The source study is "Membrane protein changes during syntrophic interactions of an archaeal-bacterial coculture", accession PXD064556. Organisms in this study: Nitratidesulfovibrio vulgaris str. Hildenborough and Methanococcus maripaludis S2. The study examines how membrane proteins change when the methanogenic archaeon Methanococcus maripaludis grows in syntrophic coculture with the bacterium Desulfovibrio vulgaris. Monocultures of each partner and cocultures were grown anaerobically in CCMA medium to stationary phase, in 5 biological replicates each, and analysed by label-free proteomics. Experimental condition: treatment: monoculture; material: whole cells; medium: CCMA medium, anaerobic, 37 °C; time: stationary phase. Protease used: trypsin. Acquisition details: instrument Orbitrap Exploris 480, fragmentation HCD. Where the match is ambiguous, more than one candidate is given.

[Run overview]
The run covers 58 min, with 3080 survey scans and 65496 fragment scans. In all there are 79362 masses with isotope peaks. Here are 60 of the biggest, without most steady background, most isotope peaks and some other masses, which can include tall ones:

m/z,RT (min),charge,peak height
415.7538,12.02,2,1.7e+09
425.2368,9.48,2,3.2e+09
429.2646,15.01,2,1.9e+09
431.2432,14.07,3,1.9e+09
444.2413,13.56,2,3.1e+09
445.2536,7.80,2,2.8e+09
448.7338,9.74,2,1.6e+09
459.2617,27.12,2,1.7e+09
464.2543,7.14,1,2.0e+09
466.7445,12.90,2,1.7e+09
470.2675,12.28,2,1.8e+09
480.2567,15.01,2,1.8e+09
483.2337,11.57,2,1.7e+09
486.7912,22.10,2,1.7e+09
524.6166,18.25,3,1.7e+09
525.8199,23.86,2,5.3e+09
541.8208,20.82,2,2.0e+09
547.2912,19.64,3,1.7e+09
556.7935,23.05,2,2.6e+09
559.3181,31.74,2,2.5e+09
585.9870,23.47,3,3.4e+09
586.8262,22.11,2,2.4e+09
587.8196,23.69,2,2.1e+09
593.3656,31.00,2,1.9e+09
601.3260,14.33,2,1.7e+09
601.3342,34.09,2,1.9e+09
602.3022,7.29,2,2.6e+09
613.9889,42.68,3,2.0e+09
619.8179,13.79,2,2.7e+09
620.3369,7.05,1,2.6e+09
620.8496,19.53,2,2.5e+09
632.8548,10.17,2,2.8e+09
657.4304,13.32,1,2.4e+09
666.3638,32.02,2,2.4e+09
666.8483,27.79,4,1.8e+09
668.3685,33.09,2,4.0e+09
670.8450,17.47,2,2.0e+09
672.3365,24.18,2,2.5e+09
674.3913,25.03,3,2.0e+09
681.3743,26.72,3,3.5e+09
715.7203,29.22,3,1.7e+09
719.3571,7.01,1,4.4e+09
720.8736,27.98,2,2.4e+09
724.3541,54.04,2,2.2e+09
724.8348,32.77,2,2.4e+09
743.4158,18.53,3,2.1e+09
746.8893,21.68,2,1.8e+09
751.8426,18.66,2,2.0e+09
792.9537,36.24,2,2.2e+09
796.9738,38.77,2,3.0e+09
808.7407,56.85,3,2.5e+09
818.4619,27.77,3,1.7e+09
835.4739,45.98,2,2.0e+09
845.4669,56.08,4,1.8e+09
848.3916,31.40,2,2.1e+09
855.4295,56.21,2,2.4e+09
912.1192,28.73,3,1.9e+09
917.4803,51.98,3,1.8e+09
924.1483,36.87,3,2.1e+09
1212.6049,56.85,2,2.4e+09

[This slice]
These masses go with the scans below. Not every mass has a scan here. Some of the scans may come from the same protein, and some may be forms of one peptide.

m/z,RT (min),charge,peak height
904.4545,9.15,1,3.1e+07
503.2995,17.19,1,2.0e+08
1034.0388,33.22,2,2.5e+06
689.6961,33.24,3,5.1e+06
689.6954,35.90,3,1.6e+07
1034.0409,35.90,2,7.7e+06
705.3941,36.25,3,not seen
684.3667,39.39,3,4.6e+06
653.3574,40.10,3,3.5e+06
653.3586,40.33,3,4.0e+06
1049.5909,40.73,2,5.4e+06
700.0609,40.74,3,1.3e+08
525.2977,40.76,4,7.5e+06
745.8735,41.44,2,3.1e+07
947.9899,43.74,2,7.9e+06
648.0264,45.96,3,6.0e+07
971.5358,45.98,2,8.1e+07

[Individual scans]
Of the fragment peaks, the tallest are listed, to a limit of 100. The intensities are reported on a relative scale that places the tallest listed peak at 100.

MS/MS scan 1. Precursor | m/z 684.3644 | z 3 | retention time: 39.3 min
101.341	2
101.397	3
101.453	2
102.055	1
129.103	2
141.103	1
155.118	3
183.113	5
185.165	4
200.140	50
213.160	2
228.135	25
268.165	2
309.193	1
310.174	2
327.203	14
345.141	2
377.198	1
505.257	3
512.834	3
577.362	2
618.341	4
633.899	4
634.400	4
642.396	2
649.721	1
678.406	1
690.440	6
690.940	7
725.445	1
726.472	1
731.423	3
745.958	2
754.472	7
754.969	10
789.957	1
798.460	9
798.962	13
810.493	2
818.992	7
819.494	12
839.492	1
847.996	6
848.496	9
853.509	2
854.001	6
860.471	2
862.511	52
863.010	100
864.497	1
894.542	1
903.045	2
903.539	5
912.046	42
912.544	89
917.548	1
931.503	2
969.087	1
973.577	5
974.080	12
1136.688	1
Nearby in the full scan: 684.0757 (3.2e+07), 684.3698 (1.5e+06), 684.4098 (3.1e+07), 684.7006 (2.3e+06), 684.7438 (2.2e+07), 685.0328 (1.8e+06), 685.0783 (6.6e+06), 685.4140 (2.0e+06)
Sequence: VIGYKEMGLEAELIQMAR 90%
From: Pyridoxal 5'-phosphate synthase subunit PdxS (pdxS, Q6M115)
Peaks accounted for: imm. E at 102.055; a2 at 185.165; b2 at 213.160; y3 at 377.198; y4 at 505.257; y5 at 618.341; y6 at 731.423; y7 at 860.471; y8 at 931.503

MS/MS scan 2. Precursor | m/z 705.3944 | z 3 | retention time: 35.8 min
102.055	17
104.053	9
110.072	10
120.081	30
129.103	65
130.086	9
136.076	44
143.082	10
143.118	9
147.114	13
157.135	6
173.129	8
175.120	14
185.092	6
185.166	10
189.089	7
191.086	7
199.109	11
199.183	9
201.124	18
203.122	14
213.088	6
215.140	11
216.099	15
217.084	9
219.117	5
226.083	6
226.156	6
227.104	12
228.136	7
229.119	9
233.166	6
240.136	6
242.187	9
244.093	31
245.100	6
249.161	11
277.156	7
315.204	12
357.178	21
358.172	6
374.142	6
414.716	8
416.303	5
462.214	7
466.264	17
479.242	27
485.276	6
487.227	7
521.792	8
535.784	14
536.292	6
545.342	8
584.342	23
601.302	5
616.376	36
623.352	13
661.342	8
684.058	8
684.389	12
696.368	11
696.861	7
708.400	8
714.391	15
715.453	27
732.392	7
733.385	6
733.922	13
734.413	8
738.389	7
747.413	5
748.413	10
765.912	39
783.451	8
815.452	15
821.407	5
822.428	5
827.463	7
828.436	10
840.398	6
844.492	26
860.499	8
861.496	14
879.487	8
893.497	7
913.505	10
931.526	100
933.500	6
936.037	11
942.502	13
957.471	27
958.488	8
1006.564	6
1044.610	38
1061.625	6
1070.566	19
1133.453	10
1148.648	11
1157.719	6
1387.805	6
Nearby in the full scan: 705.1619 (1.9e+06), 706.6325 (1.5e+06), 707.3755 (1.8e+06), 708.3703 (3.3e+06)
Sequence: NELKVPM(ox)ELISEVAELKR 99%
From: Pyridoxal 5'-phosphate synthase subunit PdxS (pdxS, Q6M115)
Peaks accounted for: imm. E at 102.055; imm. M at 104.053; IS-28 internal at 173.129; y1 at 175.120; SE-28 internal at 189.089; IS internal at 201.124; a2 at 216.099; SE internal at 217.084; b2-18 at 226.083; EV internal at 229.119; LK internal at 242.187; b2 at 244.093; b3 at 357.178; PM(ox)E internal at 374.142; b7^2+ at 414.716; y3 at 416.303; y8^2+ at 466.264; b8^2+ at 479.242; b4 at 485.276; PM(ox)EL internal at 487.227; b9^2+ at 535.784; y4 at 545.342; b5 at 584.342; y5 at 616.376; precursor-64^3+ at 684.058; precursor-64^3+ M+1 at 684.389; y6 at 715.453; y13-64^2+ at 733.922; y13^2+ at 765.912; y14-64^2+ at 783.451; y14^2+ at 815.452; y7-17 at 827.463; b7 at 828.436; y7 at 844.492; y15^2+ at 879.487; y8-18 at 913.505; y8 at 931.526; y16^2+ at 936.037; b8 at 957.471; b9-64 at 1006.564; y9 at 1044.610; b9 at 1070.566

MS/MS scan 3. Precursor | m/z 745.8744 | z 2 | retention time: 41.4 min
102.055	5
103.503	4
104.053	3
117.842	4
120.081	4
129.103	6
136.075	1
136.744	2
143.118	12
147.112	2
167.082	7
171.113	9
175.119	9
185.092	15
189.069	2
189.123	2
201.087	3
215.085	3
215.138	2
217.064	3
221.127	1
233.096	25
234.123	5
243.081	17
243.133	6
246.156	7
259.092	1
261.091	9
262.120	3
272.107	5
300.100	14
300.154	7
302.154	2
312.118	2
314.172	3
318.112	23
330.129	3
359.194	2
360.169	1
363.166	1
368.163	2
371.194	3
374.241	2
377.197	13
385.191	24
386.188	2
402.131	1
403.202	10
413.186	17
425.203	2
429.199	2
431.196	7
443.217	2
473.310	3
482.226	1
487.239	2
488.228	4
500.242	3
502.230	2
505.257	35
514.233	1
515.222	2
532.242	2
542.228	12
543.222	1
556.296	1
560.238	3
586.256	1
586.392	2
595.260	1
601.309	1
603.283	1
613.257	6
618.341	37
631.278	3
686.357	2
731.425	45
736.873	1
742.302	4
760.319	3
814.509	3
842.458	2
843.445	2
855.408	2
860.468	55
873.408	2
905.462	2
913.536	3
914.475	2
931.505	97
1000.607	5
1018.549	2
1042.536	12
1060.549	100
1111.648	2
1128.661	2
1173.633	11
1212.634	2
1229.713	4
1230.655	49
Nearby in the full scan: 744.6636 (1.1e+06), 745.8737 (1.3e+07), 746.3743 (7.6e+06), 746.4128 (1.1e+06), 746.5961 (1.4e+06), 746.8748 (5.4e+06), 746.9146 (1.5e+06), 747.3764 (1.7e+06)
Compared with scan 1, this peptide measures about 560.34 Da lighter. Shared peaks include scan 1's y3, y4, y5, y6, y7 and y8.
Sequence: EMGLEAELIQMAR 99%
From: Pyridoxal 5'-phosphate synthase subunit PdxS (pdxS, Q6M115)
Peaks accounted for: a1 at 102.055; imm. M at 104.053; GL-28 internal at 143.118; GL internal at 171.113; y1 at 175.119; MG internal at 189.069; EA internal at 201.087; LE-28 internal at 215.138; a2 at 233.096; b2-18 at 243.081; LE internal at 243.133; y2 at 246.156; b2 at 261.091; b3-18 at 300.100; GLE internal at 300.154; MGL internal at 302.154; EAE-18 internal at 312.118; LEA internal at 314.172; b3 at 318.112; EAE internal at 330.129; y3-17 at 360.169; GLEA internal at 371.194; y3 at 377.197; a4 at 403.202; b4-18 at 413.186; b4 at 431.196; LEAE internal at 443.217; y4-17 at 488.228; y4 at 505.257; a5 at 532.242; b5-18 at 542.228; b5 at 560.238; y5-17 at 601.309; a6 at 603.283; y5 at 618.341; b6 at 631.278; y6 at 731.425; precursor-18^2+ at 736.873; b7 at 760.319; y7-18 at 842.458; y7-17 at 843.445; y7 at 860.468; b8 at 873.408; y8-17 at 914.475; y8 at 931.505; y9-18 at 1042.536; y9 at 1060.549; y10 at 1173.633; y11-18 at 1212.634; y11 at 1230.655
Apparently also in the isolation window: NFTQSVDLIVNLK (2+, m/z 745.92): y1 at 147.112; b2 at 262.120; b3 at 363.166; y3 at 374.241; y4 at 473.310; y5 at 586.392; y7 at 814.509; y9 at 1000.607; y10 at 1128.661; y11 at 1229.713

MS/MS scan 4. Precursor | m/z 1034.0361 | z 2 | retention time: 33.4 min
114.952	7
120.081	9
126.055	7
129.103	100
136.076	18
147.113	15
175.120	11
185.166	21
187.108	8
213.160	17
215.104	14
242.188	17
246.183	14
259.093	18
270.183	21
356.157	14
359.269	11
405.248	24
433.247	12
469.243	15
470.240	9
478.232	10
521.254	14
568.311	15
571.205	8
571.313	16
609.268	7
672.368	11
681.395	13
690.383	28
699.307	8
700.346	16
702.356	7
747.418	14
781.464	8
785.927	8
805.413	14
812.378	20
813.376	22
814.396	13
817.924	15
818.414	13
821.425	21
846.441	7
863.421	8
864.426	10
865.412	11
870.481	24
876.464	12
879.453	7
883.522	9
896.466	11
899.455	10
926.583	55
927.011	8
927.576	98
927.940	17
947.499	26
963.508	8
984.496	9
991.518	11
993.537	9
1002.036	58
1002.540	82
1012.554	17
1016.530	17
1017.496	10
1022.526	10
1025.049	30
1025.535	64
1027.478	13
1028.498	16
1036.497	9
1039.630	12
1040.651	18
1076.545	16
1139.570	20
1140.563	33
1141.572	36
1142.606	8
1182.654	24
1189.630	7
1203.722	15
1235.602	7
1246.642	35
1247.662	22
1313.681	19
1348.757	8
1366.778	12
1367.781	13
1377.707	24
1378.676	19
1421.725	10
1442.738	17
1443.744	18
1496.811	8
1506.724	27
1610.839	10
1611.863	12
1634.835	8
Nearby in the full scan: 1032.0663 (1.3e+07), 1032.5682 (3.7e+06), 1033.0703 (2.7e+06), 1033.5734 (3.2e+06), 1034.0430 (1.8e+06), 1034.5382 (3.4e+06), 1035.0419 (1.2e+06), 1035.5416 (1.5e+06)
Relative to scan 1, this peptide measures about 15.99 Da heavier. The peaks in common include that scan's b2. Moved by the same mass: that scan's y4 to 521.254, y6 to 747.418, y7 to 876.464, y8 to 947.499.
Sequence: VIGYKEMGLEAELIQM(ox)AR 99%
From: Pyridoxal 5'-phosphate synthase subunit PdxS (pdxS, Q6M115)
Peaks accounted for: imm. Y at 136.076; y1 at 175.120; a2 at 185.166; b2 at 213.160; a3 at 242.188; b3 at 270.183; a4 at 405.248; b4 at 433.247; GYKE internal at 478.232; y4 at 521.254; b6-18 at 672.368; b6 at 690.383; y6 at 747.418; y14^2+ at 817.924; b7 at 821.425; y7 at 876.464; y15^2+ at 899.455; y8 at 947.499; y17^2+ at 984.496; b9 at 991.518; precursor-64^2+ at 1002.036; precursor-64^2+ M+1 at 1002.540; precursor-18^2+ at 1025.049; precursor-17^2+ at 1025.535; y9 at 1076.545; y11-64 at 1182.654; y10 at 1189.630; y11 at 1246.642; y12 at 1377.707; y13-64 at 1442.738; y13-64 M+1 at 1443.744; y13 at 1506.724; y14 at 1634.835
Apparently also in the isolation window: DVIKDEYYIPGSNIVIVK (2+, m/z 1033.07): y1 at 147.113; b2 at 215.104; y2 at 246.183; y3 at 359.269; b5 at 571.313; b7 at 863.421; b9 at 1139.570

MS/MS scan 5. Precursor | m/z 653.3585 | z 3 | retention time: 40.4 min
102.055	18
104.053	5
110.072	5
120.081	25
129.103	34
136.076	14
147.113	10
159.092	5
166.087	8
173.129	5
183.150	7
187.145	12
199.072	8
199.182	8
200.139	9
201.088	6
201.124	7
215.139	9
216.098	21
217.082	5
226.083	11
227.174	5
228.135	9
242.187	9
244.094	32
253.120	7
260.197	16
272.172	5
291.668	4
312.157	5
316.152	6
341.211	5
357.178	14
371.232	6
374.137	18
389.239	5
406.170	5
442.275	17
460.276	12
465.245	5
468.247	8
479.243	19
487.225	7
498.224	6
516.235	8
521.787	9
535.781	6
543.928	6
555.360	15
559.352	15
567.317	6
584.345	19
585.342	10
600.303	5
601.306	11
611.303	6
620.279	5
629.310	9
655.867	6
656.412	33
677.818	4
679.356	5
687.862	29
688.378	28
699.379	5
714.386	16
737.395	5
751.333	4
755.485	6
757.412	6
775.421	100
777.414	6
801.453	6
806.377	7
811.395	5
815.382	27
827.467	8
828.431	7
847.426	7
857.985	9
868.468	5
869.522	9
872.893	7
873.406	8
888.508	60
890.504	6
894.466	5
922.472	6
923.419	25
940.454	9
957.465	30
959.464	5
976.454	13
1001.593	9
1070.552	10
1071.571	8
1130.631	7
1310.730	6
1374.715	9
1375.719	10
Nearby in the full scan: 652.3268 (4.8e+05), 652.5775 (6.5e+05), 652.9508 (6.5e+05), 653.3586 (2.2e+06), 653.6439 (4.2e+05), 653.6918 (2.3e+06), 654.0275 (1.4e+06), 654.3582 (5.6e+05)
Against scan 2, this peptide measures about 156.11 Da lighter. The peaks in common include scan 2's b2, b3, b5, b7, b8, b8^2+, b9 and b9^2+. Moved by the same mass: that scan's y3 to 260.197 (y2 here), y4 to 389.239 (y3 here), y5 to 460.276 (y4 here), y6 to 559.352 (y5 here), y7 to 688.378 (y6 here).
Sequence: NELKVPM(ox)ELISEVAELK 99%
From: Pyridoxal 5'-phosphate synthase subunit PdxS (pdxS, Q6M115)
Peaks accounted for: imm. E at 102.055; imm. M at 104.053; y1-18 at 129.103; y1 at 147.113; IS-28 internal at 173.129; SE-18 internal at 199.072; LI-28 internal at 199.182; AE internal at 201.088; IS internal at 201.124; a2 at 216.098; SE internal at 217.082; b2-18 at 226.083; LI internal at 227.174; y2-18 at 242.187; b2 at 244.094; y2 at 260.197; SEV internal at 316.152; b3 at 357.178; y3-18 at 371.232; PM(ox)E internal at 374.137; y3 at 389.239; y4 at 460.276; b4-17 at 468.247; b8^2+ at 479.243; PM(ox)EL internal at 487.225; b9^2+ at 535.781; y5 at 559.352; b5-17 at 567.317; b5 at 584.345; PM(ox)ELI internal at 600.303; y12-64^2+ at 655.867; y12-17^2+ at 679.356; y12^2+ at 687.862; y6 at 688.378; y13^2+ at 737.395; y7-18 at 757.412; y7 at 775.421; y14^2+ at 801.453; b7-17 at 811.395; b7 at 828.431; y15^2+ at 857.985; y8 at 888.508; b8-17 at 940.454; b8 at 957.465; y9 at 1001.593; b9 at 1070.552; y10 at 1130.631; y12-64 at 1310.730; y12 at 1374.715; y12 M+1 at 1375.719

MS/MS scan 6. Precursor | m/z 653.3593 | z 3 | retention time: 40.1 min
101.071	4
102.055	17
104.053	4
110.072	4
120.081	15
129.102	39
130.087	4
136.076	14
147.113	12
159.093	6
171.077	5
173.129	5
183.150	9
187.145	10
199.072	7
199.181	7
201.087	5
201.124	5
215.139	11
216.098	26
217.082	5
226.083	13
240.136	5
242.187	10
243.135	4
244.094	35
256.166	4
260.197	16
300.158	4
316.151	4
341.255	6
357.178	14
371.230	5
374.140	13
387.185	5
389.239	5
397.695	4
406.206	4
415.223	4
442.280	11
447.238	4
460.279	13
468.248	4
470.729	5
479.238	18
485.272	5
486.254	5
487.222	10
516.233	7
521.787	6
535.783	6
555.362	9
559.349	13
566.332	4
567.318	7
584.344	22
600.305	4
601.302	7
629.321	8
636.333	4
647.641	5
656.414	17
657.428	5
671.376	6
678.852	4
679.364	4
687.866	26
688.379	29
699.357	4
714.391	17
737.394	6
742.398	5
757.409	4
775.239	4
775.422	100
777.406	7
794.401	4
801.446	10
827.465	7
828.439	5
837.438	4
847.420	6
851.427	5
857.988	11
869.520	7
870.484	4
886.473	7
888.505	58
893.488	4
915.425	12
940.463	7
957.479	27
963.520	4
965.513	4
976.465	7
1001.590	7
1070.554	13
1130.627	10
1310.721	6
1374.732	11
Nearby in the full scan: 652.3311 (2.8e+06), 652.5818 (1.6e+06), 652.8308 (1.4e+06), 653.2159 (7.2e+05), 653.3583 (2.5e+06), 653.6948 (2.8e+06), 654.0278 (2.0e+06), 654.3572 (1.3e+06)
Same precursor as scan 5 and at about the same time. Recurring here: that scan's y8, y9, y10, y12, y12^2+, y13^2+, y14^2+ and y15^2+.
Sequence: NELKVPM(ox)ELISEVAELK 99%
From: Pyridoxal 5'-phosphate synthase subunit PdxS (pdxS, Q6M115)
Peaks accounted for: imm. E at 102.055; imm. M at 104.053; y1-18 at 129.102; y1-17 at 130.087; y1 at 147.113; IS-28 internal at 173.129; SE-18 internal at 199.072; AE internal at 201.087; IS internal at 201.124; EL-28 internal at 215.139; a2 at 216.098; SE internal at 217.082; b2-18 at 226.083; y2-18 at 242.187; EL internal at 243.135; b2 at 244.094; y2 at 260.197; EVA internal at 300.158; SEV internal at 316.151; LKV internal at 341.255; b3 at 357.178; y3-18 at 371.230; PM(ox)E internal at 374.140; SEVA internal at 387.185; y3 at 389.239; b7-17^2+ at 406.206; y4 at 460.279; b4-17 at 468.248; b8-17^2+ at 470.729; b8^2+ at 479.238; b4 at 485.272; PM(ox)EL internal at 487.222; b9^2+ at 535.783; y5 at 559.349; b5-18 at 566.332; b5-17 at 567.318; b5 at 584.344; PM(ox)ELI internal at 600.305; y12-18^2+ at 678.852; y12^2+ at 687.866; y6 at 688.379; y13^2+ at 737.394; y7-18 at 757.409; y7 at 775.422; y14^2+ at 801.446; b7 at 828.439; y15^2+ at 857.988; y8-18 at 870.484; y8 at 888.505; b8-17 at 940.463; b8 at 957.479; y9 at 1001.590; b9 at 1070.554; y10 at 1130.627; y12-64 at 1310.721; y12 at 1374.732

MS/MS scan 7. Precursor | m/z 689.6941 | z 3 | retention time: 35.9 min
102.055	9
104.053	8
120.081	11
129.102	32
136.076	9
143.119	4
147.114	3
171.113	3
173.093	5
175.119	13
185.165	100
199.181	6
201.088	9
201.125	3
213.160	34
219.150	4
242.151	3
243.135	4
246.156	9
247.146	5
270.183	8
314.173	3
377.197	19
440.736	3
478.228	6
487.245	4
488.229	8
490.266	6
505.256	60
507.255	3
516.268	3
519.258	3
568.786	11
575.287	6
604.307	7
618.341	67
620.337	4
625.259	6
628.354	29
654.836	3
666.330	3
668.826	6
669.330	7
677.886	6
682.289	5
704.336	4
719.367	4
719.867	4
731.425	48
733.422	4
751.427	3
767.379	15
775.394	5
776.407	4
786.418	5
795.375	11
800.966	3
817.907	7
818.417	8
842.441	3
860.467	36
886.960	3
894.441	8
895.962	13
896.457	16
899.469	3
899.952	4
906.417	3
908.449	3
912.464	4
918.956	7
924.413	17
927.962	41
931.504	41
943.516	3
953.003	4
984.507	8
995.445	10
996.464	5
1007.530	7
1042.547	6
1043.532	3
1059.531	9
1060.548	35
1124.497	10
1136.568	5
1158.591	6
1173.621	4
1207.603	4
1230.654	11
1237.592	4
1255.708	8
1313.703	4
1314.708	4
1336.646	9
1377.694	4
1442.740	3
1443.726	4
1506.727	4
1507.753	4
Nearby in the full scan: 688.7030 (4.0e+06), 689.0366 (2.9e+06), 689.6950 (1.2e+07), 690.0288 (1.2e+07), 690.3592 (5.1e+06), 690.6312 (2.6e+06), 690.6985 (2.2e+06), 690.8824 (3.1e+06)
The same neutral mass as scan 4, at another charge, but 2 min later. A modification may sit on another residue here, which would move the fragments between the two sites. Recurring here: that scan's b2, b3, y1, y12, y13 and y17^2+.
Sequence: VIGYKEM(ox)GLEAELIQMAR 99%
From: Pyridoxal 5'-phosphate synthase subunit PdxS (pdxS, Q6M115)
Peaks accounted for: imm. E at 102.055; imm. M at 104.053; imm. Y at 136.076; IG-28 internal at 143.119; IG internal at 171.113; EA-28 internal at 173.093; y1 at 175.119; a2 at 185.165; EA internal at 201.088; b2 at 213.160; IQ internal at 242.151; LE internal at 243.135; y2 at 246.156; b3 at 270.183; LEA internal at 314.173; y3 at 377.197; GYKE internal at 478.228; y4-18 at 487.245; y4-17 at 488.229; y4 at 505.256; b10^2+ at 568.786; b11^2+ at 604.307; y5 at 618.341; b12^2+ at 668.826; b12^2+ M+1 at 669.330; y6 at 731.425; y7 at 860.467; b8 at 894.441; y16-64^2+ at 895.962; y16-64^2+ M+1 at 896.457; y16-18^2+ at 918.956; y16^2+ at 927.962; y8 at 931.504; y17^2+ at 984.507; b9 at 1007.530; y9 at 1060.548; b10 at 1136.568; b11 at 1207.603; y11 at 1230.654; b12 at 1336.646; y12 at 1377.694; y13-64 at 1442.740; y13 at 1506.727

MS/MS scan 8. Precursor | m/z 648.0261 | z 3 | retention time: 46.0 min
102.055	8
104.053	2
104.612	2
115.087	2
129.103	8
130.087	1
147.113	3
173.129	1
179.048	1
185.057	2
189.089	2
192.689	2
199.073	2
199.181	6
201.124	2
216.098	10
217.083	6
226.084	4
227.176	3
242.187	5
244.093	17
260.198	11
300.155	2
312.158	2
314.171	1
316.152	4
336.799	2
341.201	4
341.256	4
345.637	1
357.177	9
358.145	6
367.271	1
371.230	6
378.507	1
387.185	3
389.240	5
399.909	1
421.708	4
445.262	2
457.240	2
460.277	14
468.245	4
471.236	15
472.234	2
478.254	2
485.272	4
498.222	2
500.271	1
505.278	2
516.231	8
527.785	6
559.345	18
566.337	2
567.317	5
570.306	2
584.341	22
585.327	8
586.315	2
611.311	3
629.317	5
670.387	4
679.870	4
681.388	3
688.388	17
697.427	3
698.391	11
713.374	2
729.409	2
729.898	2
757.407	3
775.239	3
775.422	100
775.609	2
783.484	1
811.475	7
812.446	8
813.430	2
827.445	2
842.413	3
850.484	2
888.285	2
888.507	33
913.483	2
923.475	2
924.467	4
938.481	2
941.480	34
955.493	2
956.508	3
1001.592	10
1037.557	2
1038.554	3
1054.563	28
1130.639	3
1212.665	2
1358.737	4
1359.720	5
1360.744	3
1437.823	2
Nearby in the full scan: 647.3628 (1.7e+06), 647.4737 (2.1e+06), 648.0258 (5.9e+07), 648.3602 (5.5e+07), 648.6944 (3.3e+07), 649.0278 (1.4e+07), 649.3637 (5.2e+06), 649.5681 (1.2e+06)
Against scan 5, the neutral mass is about 16.00 Da lighter. Recurring here: scan 5's y3, y4, y5, y6, y7, y8, y9 and y10. Shifted by that mass, divided by the ion's charge: that scan's b7 to 812.446, b8 to 941.480, b8^2+ to 471.236, b9 to 1054.563, b9^2+ to 527.785.
Sequence: NELKVPMELISEVAELK 99%
From: Pyridoxal 5'-phosphate synthase subunit PdxS (pdxS, Q6M115)
Peaks accounted for: imm. E at 102.055; imm. M at 104.053; y1-18 at 129.103; y1-17 at 130.087; y1 at 147.113; IS-28 internal at 173.129; SE-28 internal at 189.089; SE-18 internal at 199.073; LI-28 internal at 199.181; IS internal at 201.124; a2 at 216.098; SE internal at 217.083; b2-18 at 226.084; LI internal at 227.176; y2-18 at 242.187; b2 at 244.093; y2 at 260.198; EVA internal at 300.155; AEL internal at 314.171; SEV internal at 316.152; b6^2+ at 341.201; LKV internal at 341.256; b3 at 357.177; PME internal at 358.145; y3-18 at 371.230; y3 at 389.240; y4 at 460.277; b4-17 at 468.245; b8^2+ at 471.236; b4 at 485.272; b9^2+ at 527.785; y5 at 559.345; b5-18 at 566.337; b5-17 at 567.317; b5 at 584.341; y6-18 at 670.387; y12^2+ at 679.870; b6 at 681.388; y6 at 688.388; y13^2+ at 729.409; y7-18 at 757.407; y7 at 775.422; b7 at 812.446; y8 at 888.507; a8 at 913.483; b8-18 at 923.475; b8 at 941.480; y9 at 1001.592; b9 at 1054.563; y10 at 1130.639; y12 at 1358.737

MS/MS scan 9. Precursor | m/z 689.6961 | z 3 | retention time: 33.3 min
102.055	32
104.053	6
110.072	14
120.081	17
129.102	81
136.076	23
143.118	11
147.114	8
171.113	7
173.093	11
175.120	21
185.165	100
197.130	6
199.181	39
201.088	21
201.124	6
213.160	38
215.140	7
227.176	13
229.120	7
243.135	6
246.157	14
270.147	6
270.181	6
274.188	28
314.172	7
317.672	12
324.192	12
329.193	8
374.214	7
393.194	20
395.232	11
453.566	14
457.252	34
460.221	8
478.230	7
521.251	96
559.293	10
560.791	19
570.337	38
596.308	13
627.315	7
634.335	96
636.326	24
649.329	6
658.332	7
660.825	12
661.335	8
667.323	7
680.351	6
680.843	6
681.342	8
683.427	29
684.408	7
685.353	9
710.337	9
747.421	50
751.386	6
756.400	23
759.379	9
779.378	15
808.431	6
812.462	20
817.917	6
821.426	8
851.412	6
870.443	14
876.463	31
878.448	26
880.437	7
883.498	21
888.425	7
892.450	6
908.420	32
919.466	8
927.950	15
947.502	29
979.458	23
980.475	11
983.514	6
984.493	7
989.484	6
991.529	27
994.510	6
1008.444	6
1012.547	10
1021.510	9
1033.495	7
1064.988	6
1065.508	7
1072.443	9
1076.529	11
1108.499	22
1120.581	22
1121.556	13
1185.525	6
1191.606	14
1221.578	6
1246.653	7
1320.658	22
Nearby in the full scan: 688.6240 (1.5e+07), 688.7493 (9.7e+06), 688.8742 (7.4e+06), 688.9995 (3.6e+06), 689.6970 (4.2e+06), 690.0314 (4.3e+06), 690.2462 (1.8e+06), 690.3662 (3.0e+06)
The same precursor as scan 7, but 3 min earlier. A modification may sit on another residue here, which would move the fragments between the two sites. Shared peaks include scan 7's b2, b3, y1, y2 and y17^2+.
Sequence: VIGYKEMGLEAELIQM(ox)AR 99%
From: Pyridoxal 5'-phosphate synthase subunit PdxS (pdxS, Q6M115)
Peaks accounted for: imm. E at 102.055; imm. M at 104.053; imm. Y at 136.076; IG-28 internal at 143.118; IG internal at 171.113; EA-28 internal at 173.093; y1 at 175.120; a2 at 185.165; LI-28 internal at 199.181; EA internal at 201.088; b2 at 213.160; LE-28 internal at 215.140; LI internal at 227.176; LE internal at 243.135; y2 at 246.157; b3 at 270.181; LEA internal at 314.172; y5^2+ at 317.672; y3-64 at 329.193; y6^2+ at 374.214; y3 at 393.194; y4-64 at 457.252; IQM(ox)A internal at 460.221; GYKE internal at 478.230; y4 at 521.251; b10^2+ at 560.791; y5-64 at 570.337; b11^2+ at 596.308; y5 at 634.335; b12^2+ at 660.825; y6 at 747.421; y7-64 at 812.462; y14^2+ at 817.917; b7 at 821.426; y7 at 876.463; b8 at 878.448; y8-64 at 883.498; y8 at 947.502; y17^2+ at 984.493; b9 at 991.529; y9-64 at 1012.547; b10 at 1120.581; b11 at 1191.606; y11 at 1246.653; b12 at 1320.658

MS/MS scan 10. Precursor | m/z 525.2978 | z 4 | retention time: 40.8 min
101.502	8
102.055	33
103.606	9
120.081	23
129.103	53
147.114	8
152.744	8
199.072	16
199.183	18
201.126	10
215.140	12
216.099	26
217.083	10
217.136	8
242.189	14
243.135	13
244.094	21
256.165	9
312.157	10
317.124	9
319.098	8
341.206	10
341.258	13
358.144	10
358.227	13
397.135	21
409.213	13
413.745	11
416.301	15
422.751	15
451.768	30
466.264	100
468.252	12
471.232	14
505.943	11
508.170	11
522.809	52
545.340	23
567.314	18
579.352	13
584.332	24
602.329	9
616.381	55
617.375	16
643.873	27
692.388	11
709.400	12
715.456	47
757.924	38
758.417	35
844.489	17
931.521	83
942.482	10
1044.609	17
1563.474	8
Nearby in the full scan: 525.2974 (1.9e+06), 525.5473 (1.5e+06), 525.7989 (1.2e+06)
Compared with scan 2, this peptide measures about 16.00 Da lighter. The peaks in common include scan 2's y3, y4, y5, y6, y7, y8, y8^2+ and y9. Moved by the same mass, divided by the ion's charge: scan 2's y13^2+ to 757.924.
Sequence: NELKVPMELISEVAELKR 99%
From: Pyridoxal 5'-phosphate synthase subunit PdxS (pdxS, Q6M115)
Peaks accounted for: imm. E at 102.055; SE-18 internal at 199.072; IS internal at 201.126; a2 at 216.099; SE internal at 217.083; LK internal at 242.189; b4^2+ at 243.135; b2 at 244.094; b6^2+ at 341.206; LKV internal at 341.258; PME internal at 358.144; y6^2+ at 358.227; y7-18^2+ at 413.745; y3 at 416.301; y7^2+ at 422.751; y8^2+ at 466.264; b4-17 at 468.252; PMEL internal at 471.232; y9^2+ at 522.809; y4 at 545.340; b5-17 at 567.314; y10^2+ at 579.352; b5 at 584.332; y5 at 616.381; y11^2+ at 643.873; y12^2+ at 709.400; y6 at 715.456; y13^2+ at 757.924; y7 at 844.489; y8 at 931.521; y9 at 1044.609

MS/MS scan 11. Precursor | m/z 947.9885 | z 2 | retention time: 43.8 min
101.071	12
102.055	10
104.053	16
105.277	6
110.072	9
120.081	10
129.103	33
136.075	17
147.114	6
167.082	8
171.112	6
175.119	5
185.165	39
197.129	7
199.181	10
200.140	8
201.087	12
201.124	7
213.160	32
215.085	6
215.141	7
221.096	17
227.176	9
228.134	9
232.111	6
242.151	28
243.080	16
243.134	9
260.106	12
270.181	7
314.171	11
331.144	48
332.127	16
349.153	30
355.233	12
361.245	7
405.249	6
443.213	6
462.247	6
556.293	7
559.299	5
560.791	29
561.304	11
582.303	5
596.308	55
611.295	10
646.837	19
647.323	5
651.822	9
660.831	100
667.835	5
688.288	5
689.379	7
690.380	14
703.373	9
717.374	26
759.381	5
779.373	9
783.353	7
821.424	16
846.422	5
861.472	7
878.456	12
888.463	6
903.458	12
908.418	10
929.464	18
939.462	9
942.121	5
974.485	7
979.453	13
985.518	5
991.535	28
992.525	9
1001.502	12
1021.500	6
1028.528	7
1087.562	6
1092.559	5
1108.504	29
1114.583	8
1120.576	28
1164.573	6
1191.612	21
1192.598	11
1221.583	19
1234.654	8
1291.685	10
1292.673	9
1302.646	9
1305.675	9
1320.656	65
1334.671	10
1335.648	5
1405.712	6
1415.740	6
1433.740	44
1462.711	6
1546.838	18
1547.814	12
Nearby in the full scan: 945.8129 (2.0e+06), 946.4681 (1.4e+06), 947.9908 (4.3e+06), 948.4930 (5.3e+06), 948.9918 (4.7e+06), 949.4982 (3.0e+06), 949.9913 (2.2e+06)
Against scan 1, this peptide measures about 156.11 Da lighter. The peaks in common include that scan's b2. Moved by the same mass: scan 1's y3 to 221.096 (y2 here), y4 to 349.153 (y3 here).
Sequence: VIGYKEMGLEAELIQMA 99%
From: Pyridoxal 5'-phosphate synthase subunit PdxS (pdxS, Q6M115)
Peaks accounted for: imm. Q at 101.071; imm. E at 102.055; imm. M at 104.053; imm. Y at 136.075; IG internal at 171.112; a2 at 185.165; LI-28 internal at 199.181; EA internal at 201.087; b2 at 213.160; LE-28 internal at 215.141; y2 at 221.096; LI internal at 227.176; QM-28 internal at 232.111; IQ internal at 242.151; LE internal at 243.134; QM internal at 260.106; b3 at 270.181; LEA internal at 314.171; y3-18 at 331.144; y3-17 at 332.127; y3 at 349.153; LIQ internal at 355.233; LEAE internal at 443.213; b10^2+ at 560.791; b11^2+ at 596.308; b12-18^2+ at 651.822; b12^2+ at 660.831; b6 at 690.380; b13^2+ at 717.374; b7 at 821.424; b8 at 878.456; b16^2+ at 903.458; b9 at 991.535; b10 at 1120.576; b11 at 1191.612; b12-18 at 1302.646; b12 at 1320.656; b13-18 at 1415.740; b13 at 1433.740; b14 at 1546.838

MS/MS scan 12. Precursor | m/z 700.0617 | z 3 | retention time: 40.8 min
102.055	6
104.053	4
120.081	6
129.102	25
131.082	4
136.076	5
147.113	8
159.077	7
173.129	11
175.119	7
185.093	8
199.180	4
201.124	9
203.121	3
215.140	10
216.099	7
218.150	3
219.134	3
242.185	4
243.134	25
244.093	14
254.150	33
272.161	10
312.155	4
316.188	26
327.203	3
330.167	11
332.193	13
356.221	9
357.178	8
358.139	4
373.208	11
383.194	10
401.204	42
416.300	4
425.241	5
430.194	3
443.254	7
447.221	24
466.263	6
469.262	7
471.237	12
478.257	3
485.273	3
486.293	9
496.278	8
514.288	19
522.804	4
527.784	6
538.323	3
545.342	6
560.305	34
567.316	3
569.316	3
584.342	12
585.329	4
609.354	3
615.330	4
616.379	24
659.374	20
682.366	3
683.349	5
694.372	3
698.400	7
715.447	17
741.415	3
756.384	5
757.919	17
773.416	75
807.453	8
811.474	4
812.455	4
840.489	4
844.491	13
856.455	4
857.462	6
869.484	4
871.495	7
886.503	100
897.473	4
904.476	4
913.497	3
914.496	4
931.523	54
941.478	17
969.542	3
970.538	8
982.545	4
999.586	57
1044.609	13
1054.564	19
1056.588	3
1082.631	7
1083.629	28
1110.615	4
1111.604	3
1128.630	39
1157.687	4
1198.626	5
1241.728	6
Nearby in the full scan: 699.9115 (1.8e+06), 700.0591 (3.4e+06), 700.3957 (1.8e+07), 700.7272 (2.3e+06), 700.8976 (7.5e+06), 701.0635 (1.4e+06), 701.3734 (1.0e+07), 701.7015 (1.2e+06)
Same neutral mass as scan 10, in a different charge state and at about the same time. The peaks in common include scan 10's y5, y6, y7, y8, y8^2+, y9, y9^2+ and y13^2+.
Sequence: NELKVPMELISEVAELKR 99%
From: Pyridoxal 5'-phosphate synthase subunit PdxS (pdxS, Q6M115)
Peaks accounted for: imm. E at 102.055; imm. M at 104.053; y1 at 175.119; a2 at 216.099; b2 at 244.093; ISE-18 internal at 312.155; ISE internal at 330.167; b6-18^2+ at 332.193; ELI internal at 356.221; b3 at 357.178; y3 at 416.300; ELIS internal at 443.254; y8^2+ at 466.263; b4 at 485.273; y9^2+ at 522.804; b9^2+ at 527.784; y4 at 545.342; b5-17 at 567.316; b5 at 584.342; y5 at 616.379; y6 at 715.447; y13^2+ at 757.919; y14^2+ at 807.453; y7 at 844.491; y15^2+ at 871.495; y8-17 at 914.496; y8 at 931.523; b8 at 941.478; y9 at 1044.609; b9 at 1054.564; y10 at 1157.687
Apparently also in the isolation window: ASLEILNVLDNAK (2+, m/z 700.40): y1 at 147.113; b2 at 159.077; y2 at 218.150; b3 at 272.161; b4 at 401.204; y4 at 447.221; b5 at 514.288; y5 at 560.305; y6 at 659.374; b7 at 741.415; y7 at 773.416; b8 at 840.489; y8 at 886.503; y9 at 999.586; y10 at 1128.630

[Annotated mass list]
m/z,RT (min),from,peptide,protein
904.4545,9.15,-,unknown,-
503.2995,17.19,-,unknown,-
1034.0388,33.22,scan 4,VIGYKEMGLEAELIQM(ox)AR,pdxS
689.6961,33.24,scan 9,VIGYKEMGLEAELIQM(ox)AR,pdxS
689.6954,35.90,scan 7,VIGYKEM(ox)GLEAELIQMAR,pdxS
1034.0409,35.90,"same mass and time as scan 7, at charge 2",VIGYKEM(ox)GLEAELIQMAR,pdxS
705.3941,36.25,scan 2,NELKVPM(ox)ELISEVAELKR,pdxS
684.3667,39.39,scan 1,VIGYKEMGLEAELIQMAR,pdxS
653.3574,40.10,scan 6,NELKVPM(ox)ELISEVAELK,pdxS
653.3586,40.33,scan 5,NELKVPM(ox)ELISEVAELK,pdxS
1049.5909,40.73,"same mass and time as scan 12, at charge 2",NELKVPMELISEVAELKR,pdxS
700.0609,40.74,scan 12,NELKVPMELISEVAELKR,pdxS
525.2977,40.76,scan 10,NELKVPMELISEVAELKR,pdxS
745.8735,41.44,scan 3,EMGLEAELIQMAR,pdxS
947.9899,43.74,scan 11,VIGYKEMGLEAELIQMA,pdxS
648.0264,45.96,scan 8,NELKVPMELISEVAELK,pdxS
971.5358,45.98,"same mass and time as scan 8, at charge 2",NELKVPMELISEVAELK,pdxS

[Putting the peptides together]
- Scans 1, 2, 3, 4, 5, 6, 7, 8, 9, 10, 11 and 12: 5 peptides of Pyridoxal 5'-phosphate synthase subunit PdxS (pdxS, Q6M115). These scans cover residues 174-209 of its 299 residues.